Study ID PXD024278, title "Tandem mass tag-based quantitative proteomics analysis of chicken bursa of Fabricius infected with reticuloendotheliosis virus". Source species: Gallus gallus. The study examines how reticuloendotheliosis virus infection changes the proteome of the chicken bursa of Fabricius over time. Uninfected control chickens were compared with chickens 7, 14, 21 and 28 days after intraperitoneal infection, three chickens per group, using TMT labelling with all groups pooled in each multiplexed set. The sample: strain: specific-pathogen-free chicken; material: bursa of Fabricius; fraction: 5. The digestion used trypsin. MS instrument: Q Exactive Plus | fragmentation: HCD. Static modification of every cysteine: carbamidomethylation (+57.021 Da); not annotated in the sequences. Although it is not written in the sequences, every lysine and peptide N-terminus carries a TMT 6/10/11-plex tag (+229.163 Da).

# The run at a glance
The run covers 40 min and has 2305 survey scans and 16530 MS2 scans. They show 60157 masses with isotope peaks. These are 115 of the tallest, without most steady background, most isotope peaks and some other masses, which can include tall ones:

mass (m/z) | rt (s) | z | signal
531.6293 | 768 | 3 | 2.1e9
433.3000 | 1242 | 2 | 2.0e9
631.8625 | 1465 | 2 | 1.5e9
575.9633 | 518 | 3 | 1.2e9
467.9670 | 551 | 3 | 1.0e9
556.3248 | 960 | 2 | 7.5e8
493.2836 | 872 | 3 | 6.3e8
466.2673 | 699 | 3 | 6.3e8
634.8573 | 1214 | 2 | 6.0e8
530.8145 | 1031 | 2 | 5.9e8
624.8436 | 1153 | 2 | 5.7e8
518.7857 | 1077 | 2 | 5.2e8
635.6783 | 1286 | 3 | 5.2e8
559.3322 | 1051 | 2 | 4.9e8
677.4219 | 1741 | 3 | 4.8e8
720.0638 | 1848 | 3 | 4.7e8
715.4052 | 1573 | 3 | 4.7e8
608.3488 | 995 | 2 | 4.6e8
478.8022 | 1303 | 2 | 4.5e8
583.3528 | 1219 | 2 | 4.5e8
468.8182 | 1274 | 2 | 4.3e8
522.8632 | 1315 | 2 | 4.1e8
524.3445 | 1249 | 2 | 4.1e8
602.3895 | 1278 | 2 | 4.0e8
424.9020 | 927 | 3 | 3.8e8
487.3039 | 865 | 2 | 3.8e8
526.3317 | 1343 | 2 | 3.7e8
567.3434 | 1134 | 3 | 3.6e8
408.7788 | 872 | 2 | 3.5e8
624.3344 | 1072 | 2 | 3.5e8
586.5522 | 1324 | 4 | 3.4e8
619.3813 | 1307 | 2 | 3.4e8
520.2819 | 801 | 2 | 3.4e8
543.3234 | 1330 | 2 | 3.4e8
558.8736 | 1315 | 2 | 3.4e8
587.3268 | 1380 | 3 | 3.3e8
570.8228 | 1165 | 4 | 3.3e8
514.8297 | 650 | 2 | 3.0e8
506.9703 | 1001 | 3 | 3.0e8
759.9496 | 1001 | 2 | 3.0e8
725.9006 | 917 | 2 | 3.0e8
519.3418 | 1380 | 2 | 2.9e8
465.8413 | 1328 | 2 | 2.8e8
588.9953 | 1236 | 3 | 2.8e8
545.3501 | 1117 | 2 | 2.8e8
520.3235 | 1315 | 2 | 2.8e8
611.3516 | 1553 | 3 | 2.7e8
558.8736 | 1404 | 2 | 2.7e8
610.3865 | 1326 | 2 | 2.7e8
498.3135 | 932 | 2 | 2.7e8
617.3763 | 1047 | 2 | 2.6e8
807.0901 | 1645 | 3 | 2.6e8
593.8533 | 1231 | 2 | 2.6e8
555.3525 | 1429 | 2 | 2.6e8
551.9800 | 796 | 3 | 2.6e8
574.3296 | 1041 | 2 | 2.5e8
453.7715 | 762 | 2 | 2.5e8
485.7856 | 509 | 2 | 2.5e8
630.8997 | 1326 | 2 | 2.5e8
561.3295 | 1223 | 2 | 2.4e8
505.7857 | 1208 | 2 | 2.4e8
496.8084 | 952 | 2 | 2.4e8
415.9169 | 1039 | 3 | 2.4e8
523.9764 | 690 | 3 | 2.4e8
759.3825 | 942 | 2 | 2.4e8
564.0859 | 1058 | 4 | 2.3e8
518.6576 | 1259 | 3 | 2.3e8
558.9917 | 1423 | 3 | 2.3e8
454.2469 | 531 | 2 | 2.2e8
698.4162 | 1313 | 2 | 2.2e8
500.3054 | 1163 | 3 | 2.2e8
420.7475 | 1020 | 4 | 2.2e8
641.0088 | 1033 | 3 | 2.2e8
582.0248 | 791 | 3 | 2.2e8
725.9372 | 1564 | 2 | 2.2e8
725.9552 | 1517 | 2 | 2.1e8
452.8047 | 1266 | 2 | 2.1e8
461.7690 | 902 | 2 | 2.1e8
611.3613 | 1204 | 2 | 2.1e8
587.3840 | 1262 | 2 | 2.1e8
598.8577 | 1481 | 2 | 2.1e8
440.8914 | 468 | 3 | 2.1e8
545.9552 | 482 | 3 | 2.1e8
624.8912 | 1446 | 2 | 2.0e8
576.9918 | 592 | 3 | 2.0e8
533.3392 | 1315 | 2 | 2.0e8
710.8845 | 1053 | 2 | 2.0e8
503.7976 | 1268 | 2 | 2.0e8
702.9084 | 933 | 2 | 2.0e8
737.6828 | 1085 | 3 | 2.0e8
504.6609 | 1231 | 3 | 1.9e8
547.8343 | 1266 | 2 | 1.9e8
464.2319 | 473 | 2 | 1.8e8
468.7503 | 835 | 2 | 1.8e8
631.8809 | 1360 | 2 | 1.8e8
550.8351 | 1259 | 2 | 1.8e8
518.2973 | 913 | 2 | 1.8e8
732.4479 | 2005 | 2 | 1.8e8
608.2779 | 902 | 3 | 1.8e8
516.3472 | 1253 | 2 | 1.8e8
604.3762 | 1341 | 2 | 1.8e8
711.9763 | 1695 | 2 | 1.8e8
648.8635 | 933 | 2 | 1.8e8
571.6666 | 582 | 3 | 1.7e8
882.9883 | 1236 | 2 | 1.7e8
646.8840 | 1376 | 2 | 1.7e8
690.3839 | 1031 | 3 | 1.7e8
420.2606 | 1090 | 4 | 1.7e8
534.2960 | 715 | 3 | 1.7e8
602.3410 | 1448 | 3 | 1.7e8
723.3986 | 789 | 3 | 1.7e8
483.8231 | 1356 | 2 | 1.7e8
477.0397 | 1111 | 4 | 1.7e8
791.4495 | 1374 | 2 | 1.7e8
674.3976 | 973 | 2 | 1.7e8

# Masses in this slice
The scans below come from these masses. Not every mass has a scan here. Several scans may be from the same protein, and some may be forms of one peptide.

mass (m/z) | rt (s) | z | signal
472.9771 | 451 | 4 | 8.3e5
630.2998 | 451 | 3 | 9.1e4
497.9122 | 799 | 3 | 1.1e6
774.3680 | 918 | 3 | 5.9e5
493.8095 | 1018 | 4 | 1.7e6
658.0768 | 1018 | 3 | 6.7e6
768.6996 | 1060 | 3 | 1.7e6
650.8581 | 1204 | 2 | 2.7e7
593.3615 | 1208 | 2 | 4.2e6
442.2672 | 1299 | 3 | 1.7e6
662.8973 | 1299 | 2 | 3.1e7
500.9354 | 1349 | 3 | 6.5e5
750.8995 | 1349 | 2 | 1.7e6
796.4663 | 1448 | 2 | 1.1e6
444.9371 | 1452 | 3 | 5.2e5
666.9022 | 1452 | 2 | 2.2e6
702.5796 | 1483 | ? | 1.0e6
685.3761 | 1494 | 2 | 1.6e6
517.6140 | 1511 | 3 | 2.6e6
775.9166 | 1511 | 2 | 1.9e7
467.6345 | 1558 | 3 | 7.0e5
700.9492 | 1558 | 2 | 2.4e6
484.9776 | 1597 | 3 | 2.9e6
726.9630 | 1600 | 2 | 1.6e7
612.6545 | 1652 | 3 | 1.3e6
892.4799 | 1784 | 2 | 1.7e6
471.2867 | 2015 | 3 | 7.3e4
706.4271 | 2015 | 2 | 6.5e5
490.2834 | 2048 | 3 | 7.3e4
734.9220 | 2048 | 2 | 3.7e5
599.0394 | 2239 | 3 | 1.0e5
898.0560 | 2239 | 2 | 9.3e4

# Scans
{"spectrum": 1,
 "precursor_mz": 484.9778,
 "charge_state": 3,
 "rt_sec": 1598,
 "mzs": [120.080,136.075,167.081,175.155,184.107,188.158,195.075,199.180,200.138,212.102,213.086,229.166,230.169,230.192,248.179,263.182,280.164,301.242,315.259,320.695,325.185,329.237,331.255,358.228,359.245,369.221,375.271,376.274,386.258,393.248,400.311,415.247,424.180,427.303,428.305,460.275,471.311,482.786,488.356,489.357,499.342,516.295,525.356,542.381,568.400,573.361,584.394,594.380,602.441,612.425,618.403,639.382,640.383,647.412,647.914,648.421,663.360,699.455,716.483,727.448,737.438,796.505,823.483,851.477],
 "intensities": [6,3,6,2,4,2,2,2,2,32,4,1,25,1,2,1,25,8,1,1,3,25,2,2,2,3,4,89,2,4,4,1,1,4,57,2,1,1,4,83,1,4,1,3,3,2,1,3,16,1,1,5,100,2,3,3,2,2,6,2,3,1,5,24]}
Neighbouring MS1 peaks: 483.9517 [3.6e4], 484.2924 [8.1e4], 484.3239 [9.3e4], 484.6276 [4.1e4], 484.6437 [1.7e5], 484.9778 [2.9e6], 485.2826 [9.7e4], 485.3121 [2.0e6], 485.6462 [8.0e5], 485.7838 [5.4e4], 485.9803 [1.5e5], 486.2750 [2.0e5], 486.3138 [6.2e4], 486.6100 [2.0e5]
Explained peaks:
376.274	y(1)+ +K
489.357	y(2)+ +I
602.441	y(3)+ +I
716.483	y(4)+ +N
329.237	b(1)+ +V
428.305	b(2)+ +V
525.356	b(3)+ +P
640.383	b(4)+ +D
737.438	b(5)+ +P
851.477	b(6)+ +N
359.245	y(1)-NH3+
699.455	y(4)-NH3+
796.505	y(5)-NH3+
301.242	a(1)+
400.311	a(2)+
823.483	a(6)+
184.107	int PN-CO
212.102	int PN
213.086	int PD
325.185	int PNI
424.180	int PDPN
230.169	cleaved tag
Ranking: {"VVPDPNIIK": "secure"}

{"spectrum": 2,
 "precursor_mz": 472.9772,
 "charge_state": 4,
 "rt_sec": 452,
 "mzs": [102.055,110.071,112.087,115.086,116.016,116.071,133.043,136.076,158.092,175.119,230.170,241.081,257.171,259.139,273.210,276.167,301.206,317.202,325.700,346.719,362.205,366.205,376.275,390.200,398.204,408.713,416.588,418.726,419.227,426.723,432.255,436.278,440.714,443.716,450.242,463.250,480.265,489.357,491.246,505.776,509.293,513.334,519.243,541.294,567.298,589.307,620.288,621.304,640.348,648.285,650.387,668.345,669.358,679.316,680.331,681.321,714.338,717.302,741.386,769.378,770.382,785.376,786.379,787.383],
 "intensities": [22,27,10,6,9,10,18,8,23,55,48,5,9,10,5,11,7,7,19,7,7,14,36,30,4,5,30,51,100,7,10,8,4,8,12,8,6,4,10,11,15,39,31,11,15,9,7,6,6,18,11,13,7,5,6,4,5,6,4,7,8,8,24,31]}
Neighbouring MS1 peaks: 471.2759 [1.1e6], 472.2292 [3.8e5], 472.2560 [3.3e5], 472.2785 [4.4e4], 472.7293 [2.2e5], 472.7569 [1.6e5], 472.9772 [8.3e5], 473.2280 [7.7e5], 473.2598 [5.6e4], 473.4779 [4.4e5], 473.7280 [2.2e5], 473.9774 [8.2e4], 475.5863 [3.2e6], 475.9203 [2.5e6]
Explained peaks:
376.275	y(1)+ +K
513.334	y(2)+ +H
257.171	y(2)++
650.387	y(3)+ +H
325.700	y(3)++
432.255	y(5)++ +NV
505.776	y(6)++ +M[Oxidation]
541.294	y(7)++ +A
621.304	y(8)++ +C
390.200	b(1)+ +C
519.243	b(2)+ +E
648.285	b(3)+ +E
509.293	y(7)-CH4SO++
589.307	y(8)-CH4SO++
362.205	a(1)+
491.246	a(2)+
620.288	a(3)+
102.055	immonium E
110.071	immonium H
133.043	immonium C(cam)
230.170	cleaved tag
Ranking: {"CEECAM[Oxidation]NVHHK": "secure"}

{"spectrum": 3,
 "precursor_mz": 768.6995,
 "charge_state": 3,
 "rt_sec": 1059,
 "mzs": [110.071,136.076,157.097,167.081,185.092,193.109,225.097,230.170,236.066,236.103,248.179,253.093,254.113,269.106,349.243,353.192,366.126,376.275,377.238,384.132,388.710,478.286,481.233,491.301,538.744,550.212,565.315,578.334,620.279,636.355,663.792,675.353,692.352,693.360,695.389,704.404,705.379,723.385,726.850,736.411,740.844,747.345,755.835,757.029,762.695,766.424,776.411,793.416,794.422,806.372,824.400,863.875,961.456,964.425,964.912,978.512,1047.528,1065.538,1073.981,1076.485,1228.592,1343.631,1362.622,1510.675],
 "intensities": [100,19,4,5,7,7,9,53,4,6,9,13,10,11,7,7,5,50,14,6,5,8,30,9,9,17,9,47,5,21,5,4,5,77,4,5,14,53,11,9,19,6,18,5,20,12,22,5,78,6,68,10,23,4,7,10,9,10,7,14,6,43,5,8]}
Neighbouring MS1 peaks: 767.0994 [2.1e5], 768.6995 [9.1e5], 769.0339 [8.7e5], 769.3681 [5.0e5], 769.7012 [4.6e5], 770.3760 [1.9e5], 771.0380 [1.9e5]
Explained peaks:
376.275	y(1)+ +K
491.301	y(2)+ +D
578.334	y(3)+ +S
693.360	y(4)+ +D
824.400	y(5)+ +M
961.456	y(6)+ +H
481.233	y(6)++
1076.485	y(7)+ +D
538.744	y(7)++
620.279	y(8)++ +Y
663.792	y(9)++ +S
1510.675	y(11)+ +PS
755.835	y(11)++
964.425	y(16)++
377.238	b(1)+ +F
478.286	b(2)+ +T
565.315	b(3)+ +S
636.355	b(4)+ +A
723.385	b(5)+ +S
794.422	b(6)+ +A
978.512	b(8)+ +PS
1065.538	b(9)+ +S
1228.592	b(10)+ +Y
1343.631	b(11)+ +D
740.844	b(12)++ +H
806.372	b(13)++ +M
863.875	b(14)++ +D
964.912	b(16)++ +SD
675.353	y(4)-H2O+
705.379	b(5)-H2O+
776.411	b(6)-H2O+
1047.528	b(9)-H2O+
349.243	a(1)+
695.389	a(5)+
766.424	a(6)+
762.695	precursor-H2O+++
157.097	int PS-CO
167.081	int PS-H2O
185.092	int PS
225.097	int DH-CO
253.093	int DH
269.106	int HM
366.126	int SYD
384.132	int DHM
550.212	int PSSYD
110.071	immonium H
136.076	immonium Y
230.170	cleaved tag
Ranking: {"FTSASAPSSYDHMDSDK": "secure"}

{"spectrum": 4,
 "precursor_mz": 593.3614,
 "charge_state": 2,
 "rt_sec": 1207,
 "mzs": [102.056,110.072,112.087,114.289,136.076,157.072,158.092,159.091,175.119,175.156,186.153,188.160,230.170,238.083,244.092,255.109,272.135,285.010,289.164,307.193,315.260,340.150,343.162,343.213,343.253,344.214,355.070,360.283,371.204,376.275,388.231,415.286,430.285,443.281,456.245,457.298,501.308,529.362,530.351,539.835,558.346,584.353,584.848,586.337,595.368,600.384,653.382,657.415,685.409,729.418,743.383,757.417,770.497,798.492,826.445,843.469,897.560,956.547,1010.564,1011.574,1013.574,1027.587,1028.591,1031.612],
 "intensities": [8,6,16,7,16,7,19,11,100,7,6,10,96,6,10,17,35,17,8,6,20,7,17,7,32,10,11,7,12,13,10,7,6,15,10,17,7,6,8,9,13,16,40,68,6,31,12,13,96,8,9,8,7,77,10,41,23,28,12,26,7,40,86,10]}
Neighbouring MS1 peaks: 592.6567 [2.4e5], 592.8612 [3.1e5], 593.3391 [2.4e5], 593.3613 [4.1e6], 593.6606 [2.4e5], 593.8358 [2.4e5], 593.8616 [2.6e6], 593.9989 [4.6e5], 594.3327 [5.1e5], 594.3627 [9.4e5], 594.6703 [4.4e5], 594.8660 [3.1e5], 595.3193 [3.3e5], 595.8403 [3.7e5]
Explained peaks:
175.119	y(1)+ +R
289.164	y(2)+ +N
388.231	y(3)+ +V
501.308	y(4)+ +I
600.384	y(5)+ +V
729.418	y(6)+ +E
843.469	y(7)+ +N
343.253	b(1)+ +L
457.298	b(2)+ +N
586.337	b(3)+ +E
685.409	b(4)+ +V
798.492	b(5)+ +I
897.560	b(6)+ +V
158.092	y(1)-NH3+
272.135	y(2)-NH3+
371.204	y(3)-NH3+
826.445	y(7)-NH3+
315.260	a(1)+
558.346	a(3)+
657.415	a(4)+
770.497	a(5)+
584.353	precursor-H2O++
584.848	precursor-NH3++
244.092	int NE
343.162	int NEV
456.245	int NEVI
102.056	immonium E
112.087	immonium R-NH3
230.170	cleaved tag
Ranking: {"LNEVIVNR": "secure"}

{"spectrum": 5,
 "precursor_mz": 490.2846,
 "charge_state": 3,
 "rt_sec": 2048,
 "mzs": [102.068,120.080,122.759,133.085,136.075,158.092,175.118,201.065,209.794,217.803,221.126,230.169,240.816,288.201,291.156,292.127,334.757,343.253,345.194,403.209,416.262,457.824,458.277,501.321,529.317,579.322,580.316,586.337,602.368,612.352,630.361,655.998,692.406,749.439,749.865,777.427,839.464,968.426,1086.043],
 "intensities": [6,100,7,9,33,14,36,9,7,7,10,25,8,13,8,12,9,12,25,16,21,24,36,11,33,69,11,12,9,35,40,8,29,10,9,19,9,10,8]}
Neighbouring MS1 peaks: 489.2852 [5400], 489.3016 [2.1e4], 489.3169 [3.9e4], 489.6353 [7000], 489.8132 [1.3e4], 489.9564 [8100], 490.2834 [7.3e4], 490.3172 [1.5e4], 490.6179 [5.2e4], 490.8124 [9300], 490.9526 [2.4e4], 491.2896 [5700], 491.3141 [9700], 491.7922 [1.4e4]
Explained peaks:
175.118	y(1)+ +R
288.201	y(2)+ +L
416.262	y(3)+ +Q
579.322	y(4)+ +Y
692.406	y(5)+ +L
839.464	y(6)+ +F
345.194	b(1)+ +D
458.277	b(2)+ +L
529.317	b(3)+ +A
630.361	b(4)+ +T
777.427	b(5)+ +F
158.092	y(1)-NH3+
612.352	b(4)-H2O+
501.321	a(3)+
602.368	a(4)+
749.439	a(5)+
292.127	int YQ
120.080	immonium F
136.075	immonium Y
230.169	cleaved tag
Ranking: {"DLATFLYQLR": "secure"}

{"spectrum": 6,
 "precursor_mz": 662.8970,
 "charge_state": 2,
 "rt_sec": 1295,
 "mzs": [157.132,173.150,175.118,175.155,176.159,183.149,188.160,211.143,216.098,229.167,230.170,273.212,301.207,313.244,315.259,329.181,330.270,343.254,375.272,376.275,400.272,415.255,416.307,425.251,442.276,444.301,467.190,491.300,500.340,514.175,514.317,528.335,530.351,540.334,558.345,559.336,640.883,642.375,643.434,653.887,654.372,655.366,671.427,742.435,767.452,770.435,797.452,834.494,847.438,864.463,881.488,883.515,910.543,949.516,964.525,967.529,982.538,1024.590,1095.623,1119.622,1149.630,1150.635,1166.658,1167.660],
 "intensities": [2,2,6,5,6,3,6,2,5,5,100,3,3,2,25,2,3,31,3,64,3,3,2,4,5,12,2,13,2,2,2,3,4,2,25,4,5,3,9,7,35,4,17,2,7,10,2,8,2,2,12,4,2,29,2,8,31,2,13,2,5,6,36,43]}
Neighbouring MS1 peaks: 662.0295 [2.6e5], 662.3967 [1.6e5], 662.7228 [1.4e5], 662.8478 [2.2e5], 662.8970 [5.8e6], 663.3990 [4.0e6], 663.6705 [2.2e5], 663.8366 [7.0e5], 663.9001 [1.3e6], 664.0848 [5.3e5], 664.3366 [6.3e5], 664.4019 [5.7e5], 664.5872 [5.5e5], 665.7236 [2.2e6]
Explained peaks:
376.275	y(1)+ +K
491.300	y(2)+ +D
654.372	y(3)+ +Y
767.452	y(4)+ +I
881.488	y(5)+ +N
982.538	y(6)+ +T
343.254	b(1)+ +I
444.301	b(2)+ +T
558.345	b(3)+ +N
671.427	b(4)+ +I
834.494	b(5)+ +Y
949.516	b(6)+ +D
864.463	y(5)-NH3+
964.525	y(6)-H2O+
540.334	b(3)-H2O+
315.259	a(1)+
416.307	a(2)+
530.351	a(3)+
643.434	a(4)+
653.887	precursor-H2O++
216.098	int TN
329.181	int TNI
230.170	cleaved tag
Ranking: {"ITNIYDK": "secure"}

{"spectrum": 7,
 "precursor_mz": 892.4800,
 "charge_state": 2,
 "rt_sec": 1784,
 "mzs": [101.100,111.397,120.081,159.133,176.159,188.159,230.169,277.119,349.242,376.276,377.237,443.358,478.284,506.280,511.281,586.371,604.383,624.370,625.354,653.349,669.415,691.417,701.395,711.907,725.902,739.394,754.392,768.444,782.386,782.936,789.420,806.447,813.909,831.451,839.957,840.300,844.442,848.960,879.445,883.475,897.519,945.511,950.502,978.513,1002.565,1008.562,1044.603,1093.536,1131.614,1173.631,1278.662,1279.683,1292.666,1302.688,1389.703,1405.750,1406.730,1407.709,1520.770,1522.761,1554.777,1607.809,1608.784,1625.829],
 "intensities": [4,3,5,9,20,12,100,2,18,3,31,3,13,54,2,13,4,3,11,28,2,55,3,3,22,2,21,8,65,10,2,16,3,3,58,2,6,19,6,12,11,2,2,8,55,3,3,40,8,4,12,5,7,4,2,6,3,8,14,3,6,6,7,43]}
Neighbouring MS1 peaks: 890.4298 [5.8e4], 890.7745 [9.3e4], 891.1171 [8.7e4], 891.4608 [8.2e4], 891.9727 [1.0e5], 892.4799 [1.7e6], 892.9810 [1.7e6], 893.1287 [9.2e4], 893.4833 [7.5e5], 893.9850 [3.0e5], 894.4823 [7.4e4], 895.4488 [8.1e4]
Explained peaks:
376.276	y(1)+ +K
691.417	y(4)+ +ISN[Deamidated]
806.447	y(5)+ +D
1131.614	y(8)+ +PDL
1278.662	y(9)+ +F
1407.709	y(10)+ +E
377.237	b(1)+ +F
506.280	b(2)+ +E
653.349	b(3)+ +F
978.513	b(6)+ +PDL
1093.536	b(7)+ +D
789.420	y(5)-NH3+
1389.703	y(10)-H2O+
349.242	a(1)+
478.284	a(2)+
625.354	a(3)+
883.475	precursor-H2O++
120.081	immonium F
230.169	cleaved tag
Ranking: {"FEFPDLDISN[Deamidated]K": "uncertain", "EFFPDLDISN[Deamidated]K": "outside chance"}

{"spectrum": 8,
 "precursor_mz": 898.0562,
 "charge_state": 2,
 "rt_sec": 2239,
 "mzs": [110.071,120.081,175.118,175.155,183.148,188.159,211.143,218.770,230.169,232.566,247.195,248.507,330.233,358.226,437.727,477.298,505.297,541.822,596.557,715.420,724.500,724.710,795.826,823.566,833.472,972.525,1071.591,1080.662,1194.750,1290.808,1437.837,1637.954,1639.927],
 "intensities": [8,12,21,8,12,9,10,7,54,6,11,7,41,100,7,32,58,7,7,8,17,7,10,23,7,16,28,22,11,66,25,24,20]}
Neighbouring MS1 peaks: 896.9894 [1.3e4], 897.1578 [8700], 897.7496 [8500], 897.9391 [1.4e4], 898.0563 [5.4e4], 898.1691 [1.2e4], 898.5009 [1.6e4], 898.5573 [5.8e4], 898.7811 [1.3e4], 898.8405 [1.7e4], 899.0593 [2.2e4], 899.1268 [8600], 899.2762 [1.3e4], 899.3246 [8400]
Explained peaks:
175.118	y(1)+ +R
724.500	y(6)+
823.566	y(7)+ +V
1080.662	y(10)+ +GAE
1290.808	y(12)+ +PI
358.226	b(1)+ +Q
505.297	b(2)+ +F
715.420	b(4)+ +PI
972.525	b(7)+ +GAE
1071.591	b(8)+ +V
330.233	a(1)+
477.298	a(2)+
183.148	int PI-CO
211.143	int PI
120.081	immonium F
230.169	cleaved tag
Ranking: {"QFPIGAEVPLLILR": "probable"}

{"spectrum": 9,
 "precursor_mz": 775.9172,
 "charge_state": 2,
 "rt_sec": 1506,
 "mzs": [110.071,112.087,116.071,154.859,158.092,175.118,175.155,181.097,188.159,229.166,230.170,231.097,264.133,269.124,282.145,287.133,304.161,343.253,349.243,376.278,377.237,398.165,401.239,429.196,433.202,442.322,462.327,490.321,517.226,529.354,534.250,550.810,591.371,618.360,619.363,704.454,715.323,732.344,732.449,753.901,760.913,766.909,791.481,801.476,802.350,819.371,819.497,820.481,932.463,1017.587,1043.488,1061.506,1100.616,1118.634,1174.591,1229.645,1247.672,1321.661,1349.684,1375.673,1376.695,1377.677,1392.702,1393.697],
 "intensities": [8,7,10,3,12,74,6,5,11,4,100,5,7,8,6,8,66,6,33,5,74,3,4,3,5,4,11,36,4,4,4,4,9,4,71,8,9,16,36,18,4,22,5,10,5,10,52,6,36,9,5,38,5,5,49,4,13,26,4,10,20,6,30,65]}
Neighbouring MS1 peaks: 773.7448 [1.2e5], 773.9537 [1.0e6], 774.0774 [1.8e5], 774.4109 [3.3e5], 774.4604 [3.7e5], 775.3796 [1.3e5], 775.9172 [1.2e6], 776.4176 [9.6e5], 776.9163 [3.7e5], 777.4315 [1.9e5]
Explained peaks:
175.118	y(1)+ +R
304.161	y(2)+ +E
433.202	y(3)+ +E
534.250	y(4)+ +T
732.344	y(6)+ +PT
819.371	y(7)+ +S
932.463	y(8)+ +I
1061.506	y(9)+ +E
1174.591	y(10)+ +I
377.237	b(1)+ +F
490.321	b(2)+ +I
619.363	b(3)+ +E
732.449	b(4)+ +I
1017.587	b(7)+ +SPT
1118.634	b(8)+ +T
1247.672	b(9)+ +E
1376.695	b(10)+ +E
158.092	y(1)-NH3+
287.133	y(2)-NH3+
517.226	y(4)-NH3+
715.323	y(6)-NH3+
802.350	y(7)-NH3+
1043.488	y(9)-H2O+
801.476	b(5)-H2O+
1100.616	b(8)-H2O+
1229.645	b(9)-H2O+
349.243	a(1)+
462.327	a(2)+
591.371	a(3)+
704.454	a(4)+
766.909	precursor-H2O++
231.097	int TE
429.196	int PTTE
112.087	immonium R-NH3
230.170	cleaved tag
Ranking: {"FIEISPTTEER": "secure"}

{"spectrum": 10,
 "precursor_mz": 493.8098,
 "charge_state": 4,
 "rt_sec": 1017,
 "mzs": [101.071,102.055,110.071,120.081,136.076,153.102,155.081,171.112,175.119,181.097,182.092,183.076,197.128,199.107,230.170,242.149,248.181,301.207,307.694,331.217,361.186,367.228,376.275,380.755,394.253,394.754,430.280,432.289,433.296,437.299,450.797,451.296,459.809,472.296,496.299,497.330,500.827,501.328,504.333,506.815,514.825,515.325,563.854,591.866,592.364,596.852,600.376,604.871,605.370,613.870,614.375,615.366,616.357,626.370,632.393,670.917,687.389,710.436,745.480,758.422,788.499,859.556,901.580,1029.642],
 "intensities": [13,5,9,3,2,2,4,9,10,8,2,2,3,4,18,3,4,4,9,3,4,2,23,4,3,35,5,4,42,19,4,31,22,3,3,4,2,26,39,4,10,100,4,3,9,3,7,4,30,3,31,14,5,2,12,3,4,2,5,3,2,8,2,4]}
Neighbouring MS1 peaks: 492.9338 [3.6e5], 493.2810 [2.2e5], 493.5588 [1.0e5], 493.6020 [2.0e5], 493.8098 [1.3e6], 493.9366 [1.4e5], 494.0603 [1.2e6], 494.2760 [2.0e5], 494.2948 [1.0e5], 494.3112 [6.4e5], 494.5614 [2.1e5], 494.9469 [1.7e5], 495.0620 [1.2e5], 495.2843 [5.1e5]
Explained peaks:
376.275	y(1)+ +K
433.296	y(2)+ +G
504.333	y(3)+ +A
632.393	y(4)+ +Q
745.480	y(5)+ +L
472.296	y(7)++ +PT
788.499	b(3)+ +KSN
394.754	b(3)++
901.580	b(4)+ +L
451.296	b(4)++
1029.642	b(5)+ +Q
515.325	b(5)++
563.854	b(6)++ +P
614.375	b(7)++ +T
670.917	b(8)++ +L
615.366	y(4)-NH3+
506.815	b(5)-NH3++
605.370	b(7)-H2O++
171.112	int PT-CO
181.097	int PT-H2O
199.107	int PT
242.149	int LQ
101.071	immonium Q
230.170	cleaved tag
Ranking: {"KSNLQPTLQAGK": "secure"}

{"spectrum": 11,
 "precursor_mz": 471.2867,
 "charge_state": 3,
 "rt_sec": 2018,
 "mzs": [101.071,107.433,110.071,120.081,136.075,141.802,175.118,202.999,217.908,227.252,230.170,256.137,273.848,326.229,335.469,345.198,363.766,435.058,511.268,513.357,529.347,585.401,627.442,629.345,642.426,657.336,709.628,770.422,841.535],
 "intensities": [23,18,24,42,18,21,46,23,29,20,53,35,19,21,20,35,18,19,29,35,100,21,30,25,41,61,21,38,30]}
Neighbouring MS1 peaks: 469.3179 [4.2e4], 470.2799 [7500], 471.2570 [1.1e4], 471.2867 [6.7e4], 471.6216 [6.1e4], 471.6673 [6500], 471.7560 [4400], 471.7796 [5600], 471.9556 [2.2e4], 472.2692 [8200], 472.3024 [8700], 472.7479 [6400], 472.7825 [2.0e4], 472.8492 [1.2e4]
Explained peaks:
175.118	y(1)+ +R
529.347	y(5)+
642.426	y(6)+ +I
345.198	b(1)+ +D
657.336	b(4)+ +PSQ
770.422	b(5)+ +L
511.268	b(3)-H2O+
629.345	a(4)+
101.071	immonium Q
230.170	cleaved tag
Ranking: {"DPSQLIGALIR": "secure"}

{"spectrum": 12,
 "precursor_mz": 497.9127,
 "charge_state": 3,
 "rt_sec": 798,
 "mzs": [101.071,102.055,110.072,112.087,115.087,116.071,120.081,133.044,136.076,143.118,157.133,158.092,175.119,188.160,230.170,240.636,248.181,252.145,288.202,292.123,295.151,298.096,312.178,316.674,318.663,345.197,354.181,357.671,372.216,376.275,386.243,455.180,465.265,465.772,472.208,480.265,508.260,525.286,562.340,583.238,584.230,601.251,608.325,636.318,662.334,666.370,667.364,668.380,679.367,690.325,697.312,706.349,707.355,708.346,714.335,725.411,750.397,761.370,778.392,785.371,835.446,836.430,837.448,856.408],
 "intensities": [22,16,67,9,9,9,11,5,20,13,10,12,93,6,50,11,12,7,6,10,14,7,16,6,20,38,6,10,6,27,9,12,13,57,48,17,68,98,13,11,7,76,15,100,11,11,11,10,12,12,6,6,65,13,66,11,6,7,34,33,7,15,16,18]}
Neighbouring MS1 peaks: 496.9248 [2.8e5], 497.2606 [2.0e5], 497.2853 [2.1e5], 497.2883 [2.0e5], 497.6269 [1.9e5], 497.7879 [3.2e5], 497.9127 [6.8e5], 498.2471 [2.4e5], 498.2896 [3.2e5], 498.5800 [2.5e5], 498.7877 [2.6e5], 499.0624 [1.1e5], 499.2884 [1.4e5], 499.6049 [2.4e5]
Explained peaks:
175.119	y(1)+ +R
312.178	y(2)+ +H
472.208	y(3)+ +C
601.251	y(4)+ +E
714.335	y(5)+ +L
357.671	y(5)++
785.371	y(6)+ +A
856.408	y(7)+ +A
345.197	b(1)+ +D
508.260	b(2)+ +Y
636.318	b(3)+ +Q
707.355	b(4)+ +A
778.392	b(5)+ +A
158.092	y(1)-NH3+
295.151	y(2)-NH3+
455.180	y(3)-NH3+
583.238	y(4)-H2O+
292.123	y(4)-H2O++
697.312	y(5)-NH3+
690.325	b(4)-NH3+
761.370	b(5)-NH3+
480.265	a(2)+
608.325	a(3)+
750.397	a(5)+
298.096	int CH
101.071	immonium Q
102.055	immonium E
110.072	immonium H
112.087	immonium R-NH3
133.044	immonium C(cam)
136.076	immonium Y
230.170	cleaved tag
Ranking: {"DYQAALECHR": "secure"}

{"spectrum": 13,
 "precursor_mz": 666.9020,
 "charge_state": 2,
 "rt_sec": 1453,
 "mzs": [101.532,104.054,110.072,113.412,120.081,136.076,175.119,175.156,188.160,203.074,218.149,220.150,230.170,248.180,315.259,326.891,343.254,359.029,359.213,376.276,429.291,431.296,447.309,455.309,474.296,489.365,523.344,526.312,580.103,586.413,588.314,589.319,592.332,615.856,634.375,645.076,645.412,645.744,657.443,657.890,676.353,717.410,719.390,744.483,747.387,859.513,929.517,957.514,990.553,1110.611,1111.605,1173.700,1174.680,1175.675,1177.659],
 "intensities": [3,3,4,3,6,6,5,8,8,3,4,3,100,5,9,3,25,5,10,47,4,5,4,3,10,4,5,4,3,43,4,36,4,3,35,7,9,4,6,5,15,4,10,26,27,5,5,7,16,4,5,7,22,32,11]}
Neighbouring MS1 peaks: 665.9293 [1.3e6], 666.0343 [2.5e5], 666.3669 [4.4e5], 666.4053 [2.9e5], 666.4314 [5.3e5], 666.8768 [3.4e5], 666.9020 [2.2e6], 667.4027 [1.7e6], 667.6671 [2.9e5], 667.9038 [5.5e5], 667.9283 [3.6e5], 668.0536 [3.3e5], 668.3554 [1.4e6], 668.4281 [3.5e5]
Explained peaks:
376.276	y(1)+ +K
489.365	y(2)+ +L
586.413	y(3)+ +P
657.443	y(4)+ +A
744.483	y(5)+ +S
859.513	y(6)+ +D
990.553	y(7)+ +M
343.254	b(1)+ +L
474.296	b(2)+ +M
589.319	b(3)+ +D
676.353	b(4)+ +S
747.387	b(5)+ +A
957.514	b(7)+ +PL
315.259	a(1)+
657.890	precursor-H2O++
104.054	immonium M
230.170	cleaved tag
Ranking: {"LMDSAPLK": "secure"}

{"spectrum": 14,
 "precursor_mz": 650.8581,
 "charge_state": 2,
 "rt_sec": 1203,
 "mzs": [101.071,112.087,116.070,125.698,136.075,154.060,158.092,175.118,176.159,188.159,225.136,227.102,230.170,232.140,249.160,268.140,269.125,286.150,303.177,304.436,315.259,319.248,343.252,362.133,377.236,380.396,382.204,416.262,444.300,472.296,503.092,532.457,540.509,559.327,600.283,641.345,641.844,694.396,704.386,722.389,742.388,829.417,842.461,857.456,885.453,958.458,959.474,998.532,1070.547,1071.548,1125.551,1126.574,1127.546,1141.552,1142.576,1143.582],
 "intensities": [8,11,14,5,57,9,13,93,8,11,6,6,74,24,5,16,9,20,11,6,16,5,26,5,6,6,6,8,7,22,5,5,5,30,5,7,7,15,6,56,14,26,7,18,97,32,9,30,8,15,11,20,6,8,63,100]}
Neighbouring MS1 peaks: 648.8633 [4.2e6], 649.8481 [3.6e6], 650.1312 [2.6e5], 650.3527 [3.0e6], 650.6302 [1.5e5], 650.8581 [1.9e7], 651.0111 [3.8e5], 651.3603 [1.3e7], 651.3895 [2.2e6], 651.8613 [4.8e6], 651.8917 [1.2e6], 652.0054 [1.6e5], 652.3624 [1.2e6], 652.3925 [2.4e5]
Explained peaks:
175.118	y(1)+ +R
303.177	y(2)+ +Q
416.262	y(3)+ +I
742.388	y(5)+ +YY
829.417	y(6)+ +S
958.458	y(7)+ +E
343.252	b(1)+ +L
472.296	b(2)+ +E
559.327	b(3)+ +S
722.389	b(4)+ +Y
885.453	b(5)+ +Y
998.532	b(6)+ +I
158.092	y(1)-NH3+
286.150	y(2)-NH3+
704.386	b(4)-H2O+
315.259	a(1)+
444.300	a(2)+
694.396	a(4)+
857.456	a(5)+
101.071	immonium Q
112.087	immonium R-NH3
136.075	immonium Y
230.170	cleaved tag
Ranking: {"LESYYIQR": "secure"}

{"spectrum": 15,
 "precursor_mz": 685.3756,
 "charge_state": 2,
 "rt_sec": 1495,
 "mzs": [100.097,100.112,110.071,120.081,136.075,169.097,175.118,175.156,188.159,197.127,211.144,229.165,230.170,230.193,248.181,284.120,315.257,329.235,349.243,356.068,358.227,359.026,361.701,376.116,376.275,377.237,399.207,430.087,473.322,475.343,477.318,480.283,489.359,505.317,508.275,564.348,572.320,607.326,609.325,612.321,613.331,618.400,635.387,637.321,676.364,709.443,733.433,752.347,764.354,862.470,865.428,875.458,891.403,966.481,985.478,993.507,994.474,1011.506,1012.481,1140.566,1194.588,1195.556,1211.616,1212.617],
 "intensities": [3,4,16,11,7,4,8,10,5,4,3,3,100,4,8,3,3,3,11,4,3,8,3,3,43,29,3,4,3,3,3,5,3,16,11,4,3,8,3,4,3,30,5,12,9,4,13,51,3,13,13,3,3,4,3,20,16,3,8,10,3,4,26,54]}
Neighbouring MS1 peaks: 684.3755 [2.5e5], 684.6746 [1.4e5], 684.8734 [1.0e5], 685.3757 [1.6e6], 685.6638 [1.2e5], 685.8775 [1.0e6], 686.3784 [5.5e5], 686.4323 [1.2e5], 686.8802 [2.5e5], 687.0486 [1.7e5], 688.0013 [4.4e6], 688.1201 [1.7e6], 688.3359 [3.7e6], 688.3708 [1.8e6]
Explained peaks:
376.275	y(1)+ +K
505.317	y(2)+ +E
618.400	y(3)+ +I
733.433	y(4)+ +D
862.470	y(5)+ +E
993.507	y(6)+ +M
377.237	b(1)+ +F
508.275	b(2)+ +M
637.321	b(3)+ +E
752.347	b(4)+ +D
865.428	b(5)+ +I
994.474	b(6)+ +E
349.243	a(1)+
480.283	a(2)+
609.325	a(3)+
966.481	a(6)+
676.364	precursor-H2O++
376.116	int MED
120.081	immonium F
230.170	cleaved tag
Ranking: {"FMEDIEK": "secure"}

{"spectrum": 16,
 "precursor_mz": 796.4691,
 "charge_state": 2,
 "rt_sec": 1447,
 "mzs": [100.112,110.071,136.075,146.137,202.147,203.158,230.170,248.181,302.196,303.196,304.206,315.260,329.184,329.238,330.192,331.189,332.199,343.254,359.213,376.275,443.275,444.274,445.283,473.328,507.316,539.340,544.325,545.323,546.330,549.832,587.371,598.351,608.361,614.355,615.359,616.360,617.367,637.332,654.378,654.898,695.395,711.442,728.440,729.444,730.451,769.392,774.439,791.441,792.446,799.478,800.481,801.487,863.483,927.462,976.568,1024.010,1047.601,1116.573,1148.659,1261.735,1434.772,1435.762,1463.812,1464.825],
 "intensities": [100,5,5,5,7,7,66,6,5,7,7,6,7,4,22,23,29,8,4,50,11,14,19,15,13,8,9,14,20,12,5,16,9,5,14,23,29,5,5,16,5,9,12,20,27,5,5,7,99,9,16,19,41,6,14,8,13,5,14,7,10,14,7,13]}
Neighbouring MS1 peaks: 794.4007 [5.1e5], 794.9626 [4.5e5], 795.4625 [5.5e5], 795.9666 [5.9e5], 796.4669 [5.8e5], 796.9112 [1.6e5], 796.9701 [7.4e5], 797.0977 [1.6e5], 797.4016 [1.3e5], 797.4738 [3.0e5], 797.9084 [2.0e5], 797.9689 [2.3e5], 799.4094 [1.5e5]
Explained peaks: no assignments
Ranking: not identified

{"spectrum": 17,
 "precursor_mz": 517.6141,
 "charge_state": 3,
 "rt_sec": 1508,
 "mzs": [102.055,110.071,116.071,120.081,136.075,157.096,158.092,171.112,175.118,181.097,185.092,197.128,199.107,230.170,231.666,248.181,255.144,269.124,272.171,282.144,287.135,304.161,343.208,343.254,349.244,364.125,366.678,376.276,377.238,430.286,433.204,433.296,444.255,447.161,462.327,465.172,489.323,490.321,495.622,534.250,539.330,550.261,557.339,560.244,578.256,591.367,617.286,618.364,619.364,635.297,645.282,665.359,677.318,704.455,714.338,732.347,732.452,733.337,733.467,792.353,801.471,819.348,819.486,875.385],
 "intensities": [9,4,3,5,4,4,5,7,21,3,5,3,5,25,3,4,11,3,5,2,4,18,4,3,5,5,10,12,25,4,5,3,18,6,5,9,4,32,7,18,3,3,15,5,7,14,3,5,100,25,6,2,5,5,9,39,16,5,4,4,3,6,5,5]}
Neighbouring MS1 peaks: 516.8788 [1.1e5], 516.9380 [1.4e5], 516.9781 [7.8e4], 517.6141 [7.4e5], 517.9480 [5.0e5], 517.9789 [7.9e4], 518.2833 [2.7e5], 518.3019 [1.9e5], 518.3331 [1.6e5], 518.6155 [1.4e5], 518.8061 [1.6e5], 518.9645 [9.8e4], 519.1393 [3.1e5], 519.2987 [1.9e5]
Same neutral mass as scan 9, at another charge and at about the same time. Shared peaks include scan 9's b(2)+, b(3)+, b(4)+, y(1)+, y(2)+, y(3)+, y(4)+ and y(6)+.
Explained peaks:
175.118	y(1)+ +R
304.161	y(2)+ +E
433.204	y(3)+ +E
534.250	y(4)+ +T
635.297	y(5)+ +T
732.347	y(6)+ +P
366.678	y(6)++
377.238	b(1)+ +F
490.321	b(2)+ +I
619.364	b(3)+ +E
732.452	b(4)+ +I
819.486	b(5)+ +S
158.092	y(1)-NH3+
287.135	y(2)-NH3+
617.286	y(5)-H2O+
714.338	y(6)-H2O+
801.471	b(5)-H2O+
349.244	a(1)+
462.327	a(2)+
591.367	a(3)+
704.455	a(4)+
157.096	int SP-CO
171.112	int PT-CO
181.097	int PT-H2O
185.092	int SP
199.107	int PT
102.055	immonium E
120.081	immonium F
230.170	cleaved tag
Ranking: {"FIEISPTTEER": "secure"}

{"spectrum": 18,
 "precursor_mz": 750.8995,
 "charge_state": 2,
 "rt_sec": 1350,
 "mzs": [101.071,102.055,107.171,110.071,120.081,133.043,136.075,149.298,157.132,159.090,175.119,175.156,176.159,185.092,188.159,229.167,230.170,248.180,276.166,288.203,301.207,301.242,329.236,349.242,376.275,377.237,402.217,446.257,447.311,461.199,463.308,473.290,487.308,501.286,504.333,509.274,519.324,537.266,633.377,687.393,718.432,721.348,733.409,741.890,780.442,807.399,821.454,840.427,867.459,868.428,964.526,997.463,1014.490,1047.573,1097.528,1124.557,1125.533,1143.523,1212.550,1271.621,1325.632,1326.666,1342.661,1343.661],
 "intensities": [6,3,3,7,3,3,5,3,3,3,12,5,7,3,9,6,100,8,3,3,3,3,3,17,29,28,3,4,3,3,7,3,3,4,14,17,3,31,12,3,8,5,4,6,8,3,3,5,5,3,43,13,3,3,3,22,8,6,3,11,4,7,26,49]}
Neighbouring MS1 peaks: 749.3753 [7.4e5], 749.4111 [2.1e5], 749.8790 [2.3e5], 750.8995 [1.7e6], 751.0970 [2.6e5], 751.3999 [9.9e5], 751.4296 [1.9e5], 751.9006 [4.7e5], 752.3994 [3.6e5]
Explained peaks:
376.275	y(1)+ +K
504.333	y(2)+ +Q
633.377	y(3)+ +E
780.442	y(4)+ +F
964.526	y(6)+ +PS
1124.557	y(7)+ +C
377.237	b(1)+ +F
537.266	b(2)+ +C
721.348	b(4)+ +PS
997.463	b(6)+ +FE
487.308	y(2)-NH3+
349.242	a(1)+
509.274	a(2)+
741.890	precursor-H2O++
185.092	int PS
461.199	int PSFE
101.071	immonium Q
102.055	immonium E
120.081	immonium F
133.043	immonium C(cam)
230.170	cleaved tag
Ranking: {"FCPSFEQK": "secure"}

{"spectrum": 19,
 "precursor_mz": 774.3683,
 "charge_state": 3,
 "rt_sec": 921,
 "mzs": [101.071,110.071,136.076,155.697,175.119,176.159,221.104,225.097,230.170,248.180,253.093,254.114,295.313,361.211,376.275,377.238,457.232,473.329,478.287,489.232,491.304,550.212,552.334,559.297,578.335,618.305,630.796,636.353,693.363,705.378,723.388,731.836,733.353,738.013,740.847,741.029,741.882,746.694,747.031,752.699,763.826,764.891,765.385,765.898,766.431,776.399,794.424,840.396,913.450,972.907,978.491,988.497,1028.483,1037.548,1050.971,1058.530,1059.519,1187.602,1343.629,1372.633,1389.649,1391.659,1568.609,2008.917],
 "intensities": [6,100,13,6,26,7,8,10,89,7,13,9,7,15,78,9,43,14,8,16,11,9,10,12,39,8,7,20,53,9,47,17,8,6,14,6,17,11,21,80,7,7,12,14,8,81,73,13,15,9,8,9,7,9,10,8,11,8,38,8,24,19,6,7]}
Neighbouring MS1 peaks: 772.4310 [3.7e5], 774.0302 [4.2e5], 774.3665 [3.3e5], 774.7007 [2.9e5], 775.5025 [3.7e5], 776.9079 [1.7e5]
Explained peaks:
376.275	y(1)+ +K
491.304	y(2)+ +D
578.335	y(3)+ +S
693.363	y(4)+ +D
840.396	y(5)+ +M[Oxidation]
489.232	y(6)++ +H
763.826	y(11)++
377.238	b(1)+ +F
478.287	b(2)+ +T
636.353	b(4)+ +SA
723.388	b(5)+ +S
794.424	b(6)+ +A
1343.629	b(11)+
740.847	b(12)++ +H
972.907	b(16)++
776.399	y(5)-CH4SO+
913.450	y(6)-CH4SO+
457.232	y(6)-CH4SO++
1028.483	y(7)-CH4SO+
705.378	b(5)-H2O+
731.836	b(12)-H2O++
766.431	a(6)+
752.699	precursor-CH4SO+++
225.097	int DH-CO
253.093	int DH
550.212	int PSSYD
110.071	immonium H
136.076	immonium Y
230.170	cleaved tag
Ranking: {"FTSASAPSSYDHM[Oxidation]DSDK isolated at M+1": "secure"}

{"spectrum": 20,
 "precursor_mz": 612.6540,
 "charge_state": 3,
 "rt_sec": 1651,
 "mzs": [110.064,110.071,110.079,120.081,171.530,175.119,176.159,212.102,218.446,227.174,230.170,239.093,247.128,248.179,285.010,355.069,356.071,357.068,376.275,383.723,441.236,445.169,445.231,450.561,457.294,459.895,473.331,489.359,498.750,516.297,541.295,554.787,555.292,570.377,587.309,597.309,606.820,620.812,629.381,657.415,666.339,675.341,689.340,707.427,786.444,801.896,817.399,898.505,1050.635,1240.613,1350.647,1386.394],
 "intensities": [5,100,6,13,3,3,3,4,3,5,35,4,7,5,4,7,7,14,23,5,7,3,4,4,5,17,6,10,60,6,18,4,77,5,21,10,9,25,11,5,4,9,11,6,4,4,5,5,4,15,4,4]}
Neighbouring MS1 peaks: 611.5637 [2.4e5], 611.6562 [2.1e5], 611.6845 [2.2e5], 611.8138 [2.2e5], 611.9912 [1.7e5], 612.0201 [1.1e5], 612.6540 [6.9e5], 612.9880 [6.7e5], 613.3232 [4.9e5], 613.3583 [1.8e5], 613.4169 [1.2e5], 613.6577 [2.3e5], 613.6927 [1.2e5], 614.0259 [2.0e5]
Explained peaks:
247.128	y(2)+ +ID
516.297	b(3)+ +NAT
629.381	b(4)+ +L
383.723	b(5)++ +H
441.236	b(6)++ +D
498.750	b(7)++ +D
555.292	b(8)++ +L
1240.613	b(9)+ +M
620.812	b(9)++
689.340	b(10)++ +H
227.174	int II
110.071	immonium H
230.170	cleaved tag
Ranking: {"NATLHDDLMHVIID": "probable"}

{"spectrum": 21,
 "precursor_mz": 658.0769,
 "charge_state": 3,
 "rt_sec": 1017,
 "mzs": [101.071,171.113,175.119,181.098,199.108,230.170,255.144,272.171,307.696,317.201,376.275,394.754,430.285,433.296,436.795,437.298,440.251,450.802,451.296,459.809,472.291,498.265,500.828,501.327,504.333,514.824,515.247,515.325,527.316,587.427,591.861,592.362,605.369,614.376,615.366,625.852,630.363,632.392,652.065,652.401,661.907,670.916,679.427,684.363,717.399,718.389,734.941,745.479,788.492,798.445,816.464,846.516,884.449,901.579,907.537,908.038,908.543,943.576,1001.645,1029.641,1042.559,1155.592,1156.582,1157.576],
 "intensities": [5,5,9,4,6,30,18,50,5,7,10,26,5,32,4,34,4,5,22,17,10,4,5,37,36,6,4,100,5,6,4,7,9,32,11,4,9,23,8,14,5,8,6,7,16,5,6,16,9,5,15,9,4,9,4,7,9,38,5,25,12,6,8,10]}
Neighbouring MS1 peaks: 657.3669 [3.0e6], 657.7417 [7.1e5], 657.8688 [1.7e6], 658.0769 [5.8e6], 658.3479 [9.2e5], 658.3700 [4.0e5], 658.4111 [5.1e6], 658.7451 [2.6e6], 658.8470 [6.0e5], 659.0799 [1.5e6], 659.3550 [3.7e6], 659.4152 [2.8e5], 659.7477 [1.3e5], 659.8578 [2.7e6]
Same neutral mass as scan 10, at another charge and at about the same time. The peaks in common include scan 10's b(7)++, b(8)++, y(1)+, y(2)+, y(3)+, y(4)+, y(5)+ and y(7)++.
Explained peaks:
376.275	y(1)+ +K
433.296	y(2)+ +G
504.333	y(3)+ +A
632.392	y(4)+ +Q
745.479	y(5)+ +L
846.516	y(6)+ +T
943.576	y(7)+ +P
472.291	y(7)++
587.427	b(1)+ +K
394.754	b(3)++ +SN
901.579	b(4)+ +L
451.296	b(4)++
1029.641	b(5)+ +Q
515.325	b(5)++
614.376	b(7)++ +PT
670.916	b(8)++ +L
734.941	b(9)++ +Q
615.366	y(4)-NH3+
527.316	y(8)-H2O++
605.369	b(7)-H2O++
661.907	b(8)-H2O++
1001.645	a(5)+
652.065	precursor-H2O+++
652.401	precursor-NH3+++
171.113	int PT-CO
181.098	int PT-H2O
199.108	int PT
440.251	int LQPT
101.071	immonium Q
230.170	cleaved tag
Ranking: {"KSNLQPTLQAGK": "secure"}

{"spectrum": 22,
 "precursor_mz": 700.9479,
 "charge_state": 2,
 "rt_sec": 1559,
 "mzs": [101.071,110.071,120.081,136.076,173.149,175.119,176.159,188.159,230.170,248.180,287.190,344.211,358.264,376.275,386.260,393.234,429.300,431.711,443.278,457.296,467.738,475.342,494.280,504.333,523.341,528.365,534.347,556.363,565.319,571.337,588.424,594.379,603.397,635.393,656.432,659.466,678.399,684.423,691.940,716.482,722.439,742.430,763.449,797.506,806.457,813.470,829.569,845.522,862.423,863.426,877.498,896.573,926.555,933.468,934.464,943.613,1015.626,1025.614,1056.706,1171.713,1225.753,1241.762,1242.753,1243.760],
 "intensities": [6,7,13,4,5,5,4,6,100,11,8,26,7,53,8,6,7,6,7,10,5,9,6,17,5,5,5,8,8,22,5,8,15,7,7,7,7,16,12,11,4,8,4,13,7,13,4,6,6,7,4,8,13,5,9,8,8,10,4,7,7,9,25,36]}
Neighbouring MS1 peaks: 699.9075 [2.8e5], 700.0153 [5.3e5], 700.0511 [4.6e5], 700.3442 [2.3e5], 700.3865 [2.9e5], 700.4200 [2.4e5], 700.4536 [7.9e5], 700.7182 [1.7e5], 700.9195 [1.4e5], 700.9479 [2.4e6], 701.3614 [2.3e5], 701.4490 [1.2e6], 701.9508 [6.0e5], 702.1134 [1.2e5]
Explained peaks:
376.275	y(1)+ +K
475.342	y(2)+ +V
588.424	y(3)+ +L
659.466	y(4)+ +A
845.522	y(6)+ +GE
1015.626	y(8)+ +GL
287.190	b(1)+ +G
386.260	b(2)+ +V
443.278	b(3)+ +G
556.363	b(4)+ +L
742.430	b(6)+ +GE
813.470	b(7)+ +A
926.555	b(8)+ +L
1025.614	b(9)+ +V
358.264	a(2)+
528.365	a(4)+
691.940	precursor-H2O++
230.170	cleaved tag
Ranking: {"GVGLGEALVK": "secure"}

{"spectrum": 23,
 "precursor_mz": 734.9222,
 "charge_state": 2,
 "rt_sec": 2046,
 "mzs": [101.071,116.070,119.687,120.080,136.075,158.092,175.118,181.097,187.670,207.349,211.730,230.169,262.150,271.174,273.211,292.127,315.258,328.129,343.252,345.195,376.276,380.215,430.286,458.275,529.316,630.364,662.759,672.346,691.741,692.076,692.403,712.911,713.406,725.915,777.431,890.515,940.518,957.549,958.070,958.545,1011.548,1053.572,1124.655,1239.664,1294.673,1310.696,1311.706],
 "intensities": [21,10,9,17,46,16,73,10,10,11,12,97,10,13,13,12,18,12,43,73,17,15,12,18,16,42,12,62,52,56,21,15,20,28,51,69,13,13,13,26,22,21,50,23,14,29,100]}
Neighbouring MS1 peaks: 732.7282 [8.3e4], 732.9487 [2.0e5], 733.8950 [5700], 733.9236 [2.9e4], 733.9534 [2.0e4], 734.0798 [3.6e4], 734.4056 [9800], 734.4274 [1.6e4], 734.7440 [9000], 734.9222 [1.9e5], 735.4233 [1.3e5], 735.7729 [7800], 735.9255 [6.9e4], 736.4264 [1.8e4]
The same neutral mass as scan 5, in a different charge state and at about the same time. The peaks in common include scan 5's b(1)+, b(2)+, b(3)+, b(4)+, b(5)+, y(1)+ and y(5)+.
Explained peaks:
175.118	y(1)+ +R
692.403	y(5)+
940.518	y(7)+ +TF
1011.548	y(8)+ +A
1124.655	y(9)+ +L
345.195	b(1)+ +D
458.275	b(2)+ +L
529.316	b(3)+ +A
630.364	b(4)+ +T
777.431	b(5)+ +F
890.515	b(6)+ +L
1053.572	b(7)+ +Y
158.092	y(1)-NH3+
271.174	y(2)-NH3+
430.286	a(2)+
725.915	precursor-H2O++
292.127	int YQ
101.071	immonium Q
120.080	immonium F
136.075	immonium Y
230.169	cleaved tag
Ranking: {"DLATFLYQLR": "secure"}

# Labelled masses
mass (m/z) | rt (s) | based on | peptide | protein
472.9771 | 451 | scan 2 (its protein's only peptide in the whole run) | CEECAM[Oxidation]NVHHK | PRKCD (rests on one peptide)
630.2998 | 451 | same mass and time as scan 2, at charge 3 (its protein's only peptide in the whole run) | CEECAM[Oxidation]NVHHK | PRKCD (rests on one peptide)
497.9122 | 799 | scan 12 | DYQAALECHR | RBM12B
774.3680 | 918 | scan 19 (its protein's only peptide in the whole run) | FTSASAPSSYDHM[Oxidation]DSDK isolated at M+1 | TOR1AIP2 (rests on one peptide)
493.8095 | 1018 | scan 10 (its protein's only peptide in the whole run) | KSNLQPTLQAGK | TMEM30A (rests on one peptide)
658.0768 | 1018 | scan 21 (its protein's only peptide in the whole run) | KSNLQPTLQAGK | TMEM30A (rests on one peptide)
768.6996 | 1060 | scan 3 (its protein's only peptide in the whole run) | FTSASAPSSYDHMDSDK | TOR1AIP2 (rests on one peptide)
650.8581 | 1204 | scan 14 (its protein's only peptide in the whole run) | LESYYIQR | Beta-hexosaminidase (Q5ZI46) (rests on one peptide)
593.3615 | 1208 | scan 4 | LNEVIVNR | SLC12A4
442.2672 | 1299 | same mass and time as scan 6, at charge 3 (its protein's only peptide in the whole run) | ITNIYDK | Methyltransferase type 11 domain-containing protein (A0A8V0YKG3) (rests on one peptide)
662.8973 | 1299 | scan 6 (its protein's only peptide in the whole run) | ITNIYDK | Methyltransferase type 11 domain-containing protein (A0A8V0YKG3) (rests on one peptide)
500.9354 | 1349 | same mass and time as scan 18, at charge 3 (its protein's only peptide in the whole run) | FCPSFEQK | KNL1 (rests on one peptide)
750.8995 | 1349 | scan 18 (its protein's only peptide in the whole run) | FCPSFEQK | KNL1 (rests on one peptide)
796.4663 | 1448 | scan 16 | unknown | -
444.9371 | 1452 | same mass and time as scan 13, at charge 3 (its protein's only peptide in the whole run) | LMDSAPLK | CZIB (rests on one peptide)
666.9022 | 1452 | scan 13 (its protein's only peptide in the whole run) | LMDSAPLK | CZIB (rests on one peptide)
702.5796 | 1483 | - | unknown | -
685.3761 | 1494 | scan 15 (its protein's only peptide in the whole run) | FMEDIEK | DICER1 (or a close relative) (rests on one peptide)
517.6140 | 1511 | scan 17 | FIEISPTTEER | RBM12B
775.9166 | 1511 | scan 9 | FIEISPTTEER | RBM12B
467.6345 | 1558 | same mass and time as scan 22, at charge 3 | GVGLGEALVK | RBM12B
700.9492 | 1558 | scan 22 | GVGLGEALVK | RBM12B
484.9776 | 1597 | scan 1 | VVPDPNIIK | RNA helicase (Q5ZMC1)
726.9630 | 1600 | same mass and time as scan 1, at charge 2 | VVPDPNIIK | RNA helicase (Q5ZMC1)
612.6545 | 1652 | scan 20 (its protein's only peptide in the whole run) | NATLHDDLMHVIID | ATAD1 (rests on one peptide)
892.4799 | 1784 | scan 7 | FEFPDLDISN[Deamidated]K (uncertain) | -
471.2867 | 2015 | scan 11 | DPSQLIGALIR | MAGI3
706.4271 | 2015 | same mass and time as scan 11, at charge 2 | DPSQLIGALIR | MAGI3
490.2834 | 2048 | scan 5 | DLATFLYQLR | SLC12A4
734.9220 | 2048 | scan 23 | DLATFLYQLR | SLC12A4
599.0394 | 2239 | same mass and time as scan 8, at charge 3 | QFPIGAEVPLLILR | MAGI3
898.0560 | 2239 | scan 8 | QFPIGAEVPLLILR | MAGI3

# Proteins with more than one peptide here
- Scans 4, 5 and 23: 2 peptides of Solute carrier family 12 member 4 (SLC12A4, A0A3Q2U2M5). These scans cover residues 947-956 and 1078-1085 of its 1160 residues.
- Scans 8 and 11: 2 peptides of Membrane-associated guanylate kinase, WW and PDZ domain-containing protein 3 (MAGI3, A0A8V1A385). These scans cover residues 402-412 and 644-657 of its 1466 residues.
- Scans 9, 12, 17 and 22: 3 peptides of RNA binding motif protein 12B (RBM12B, Q5ZHZ9). These scans cover residues 241-251, 360-369 and 461-470 of its 698 residues.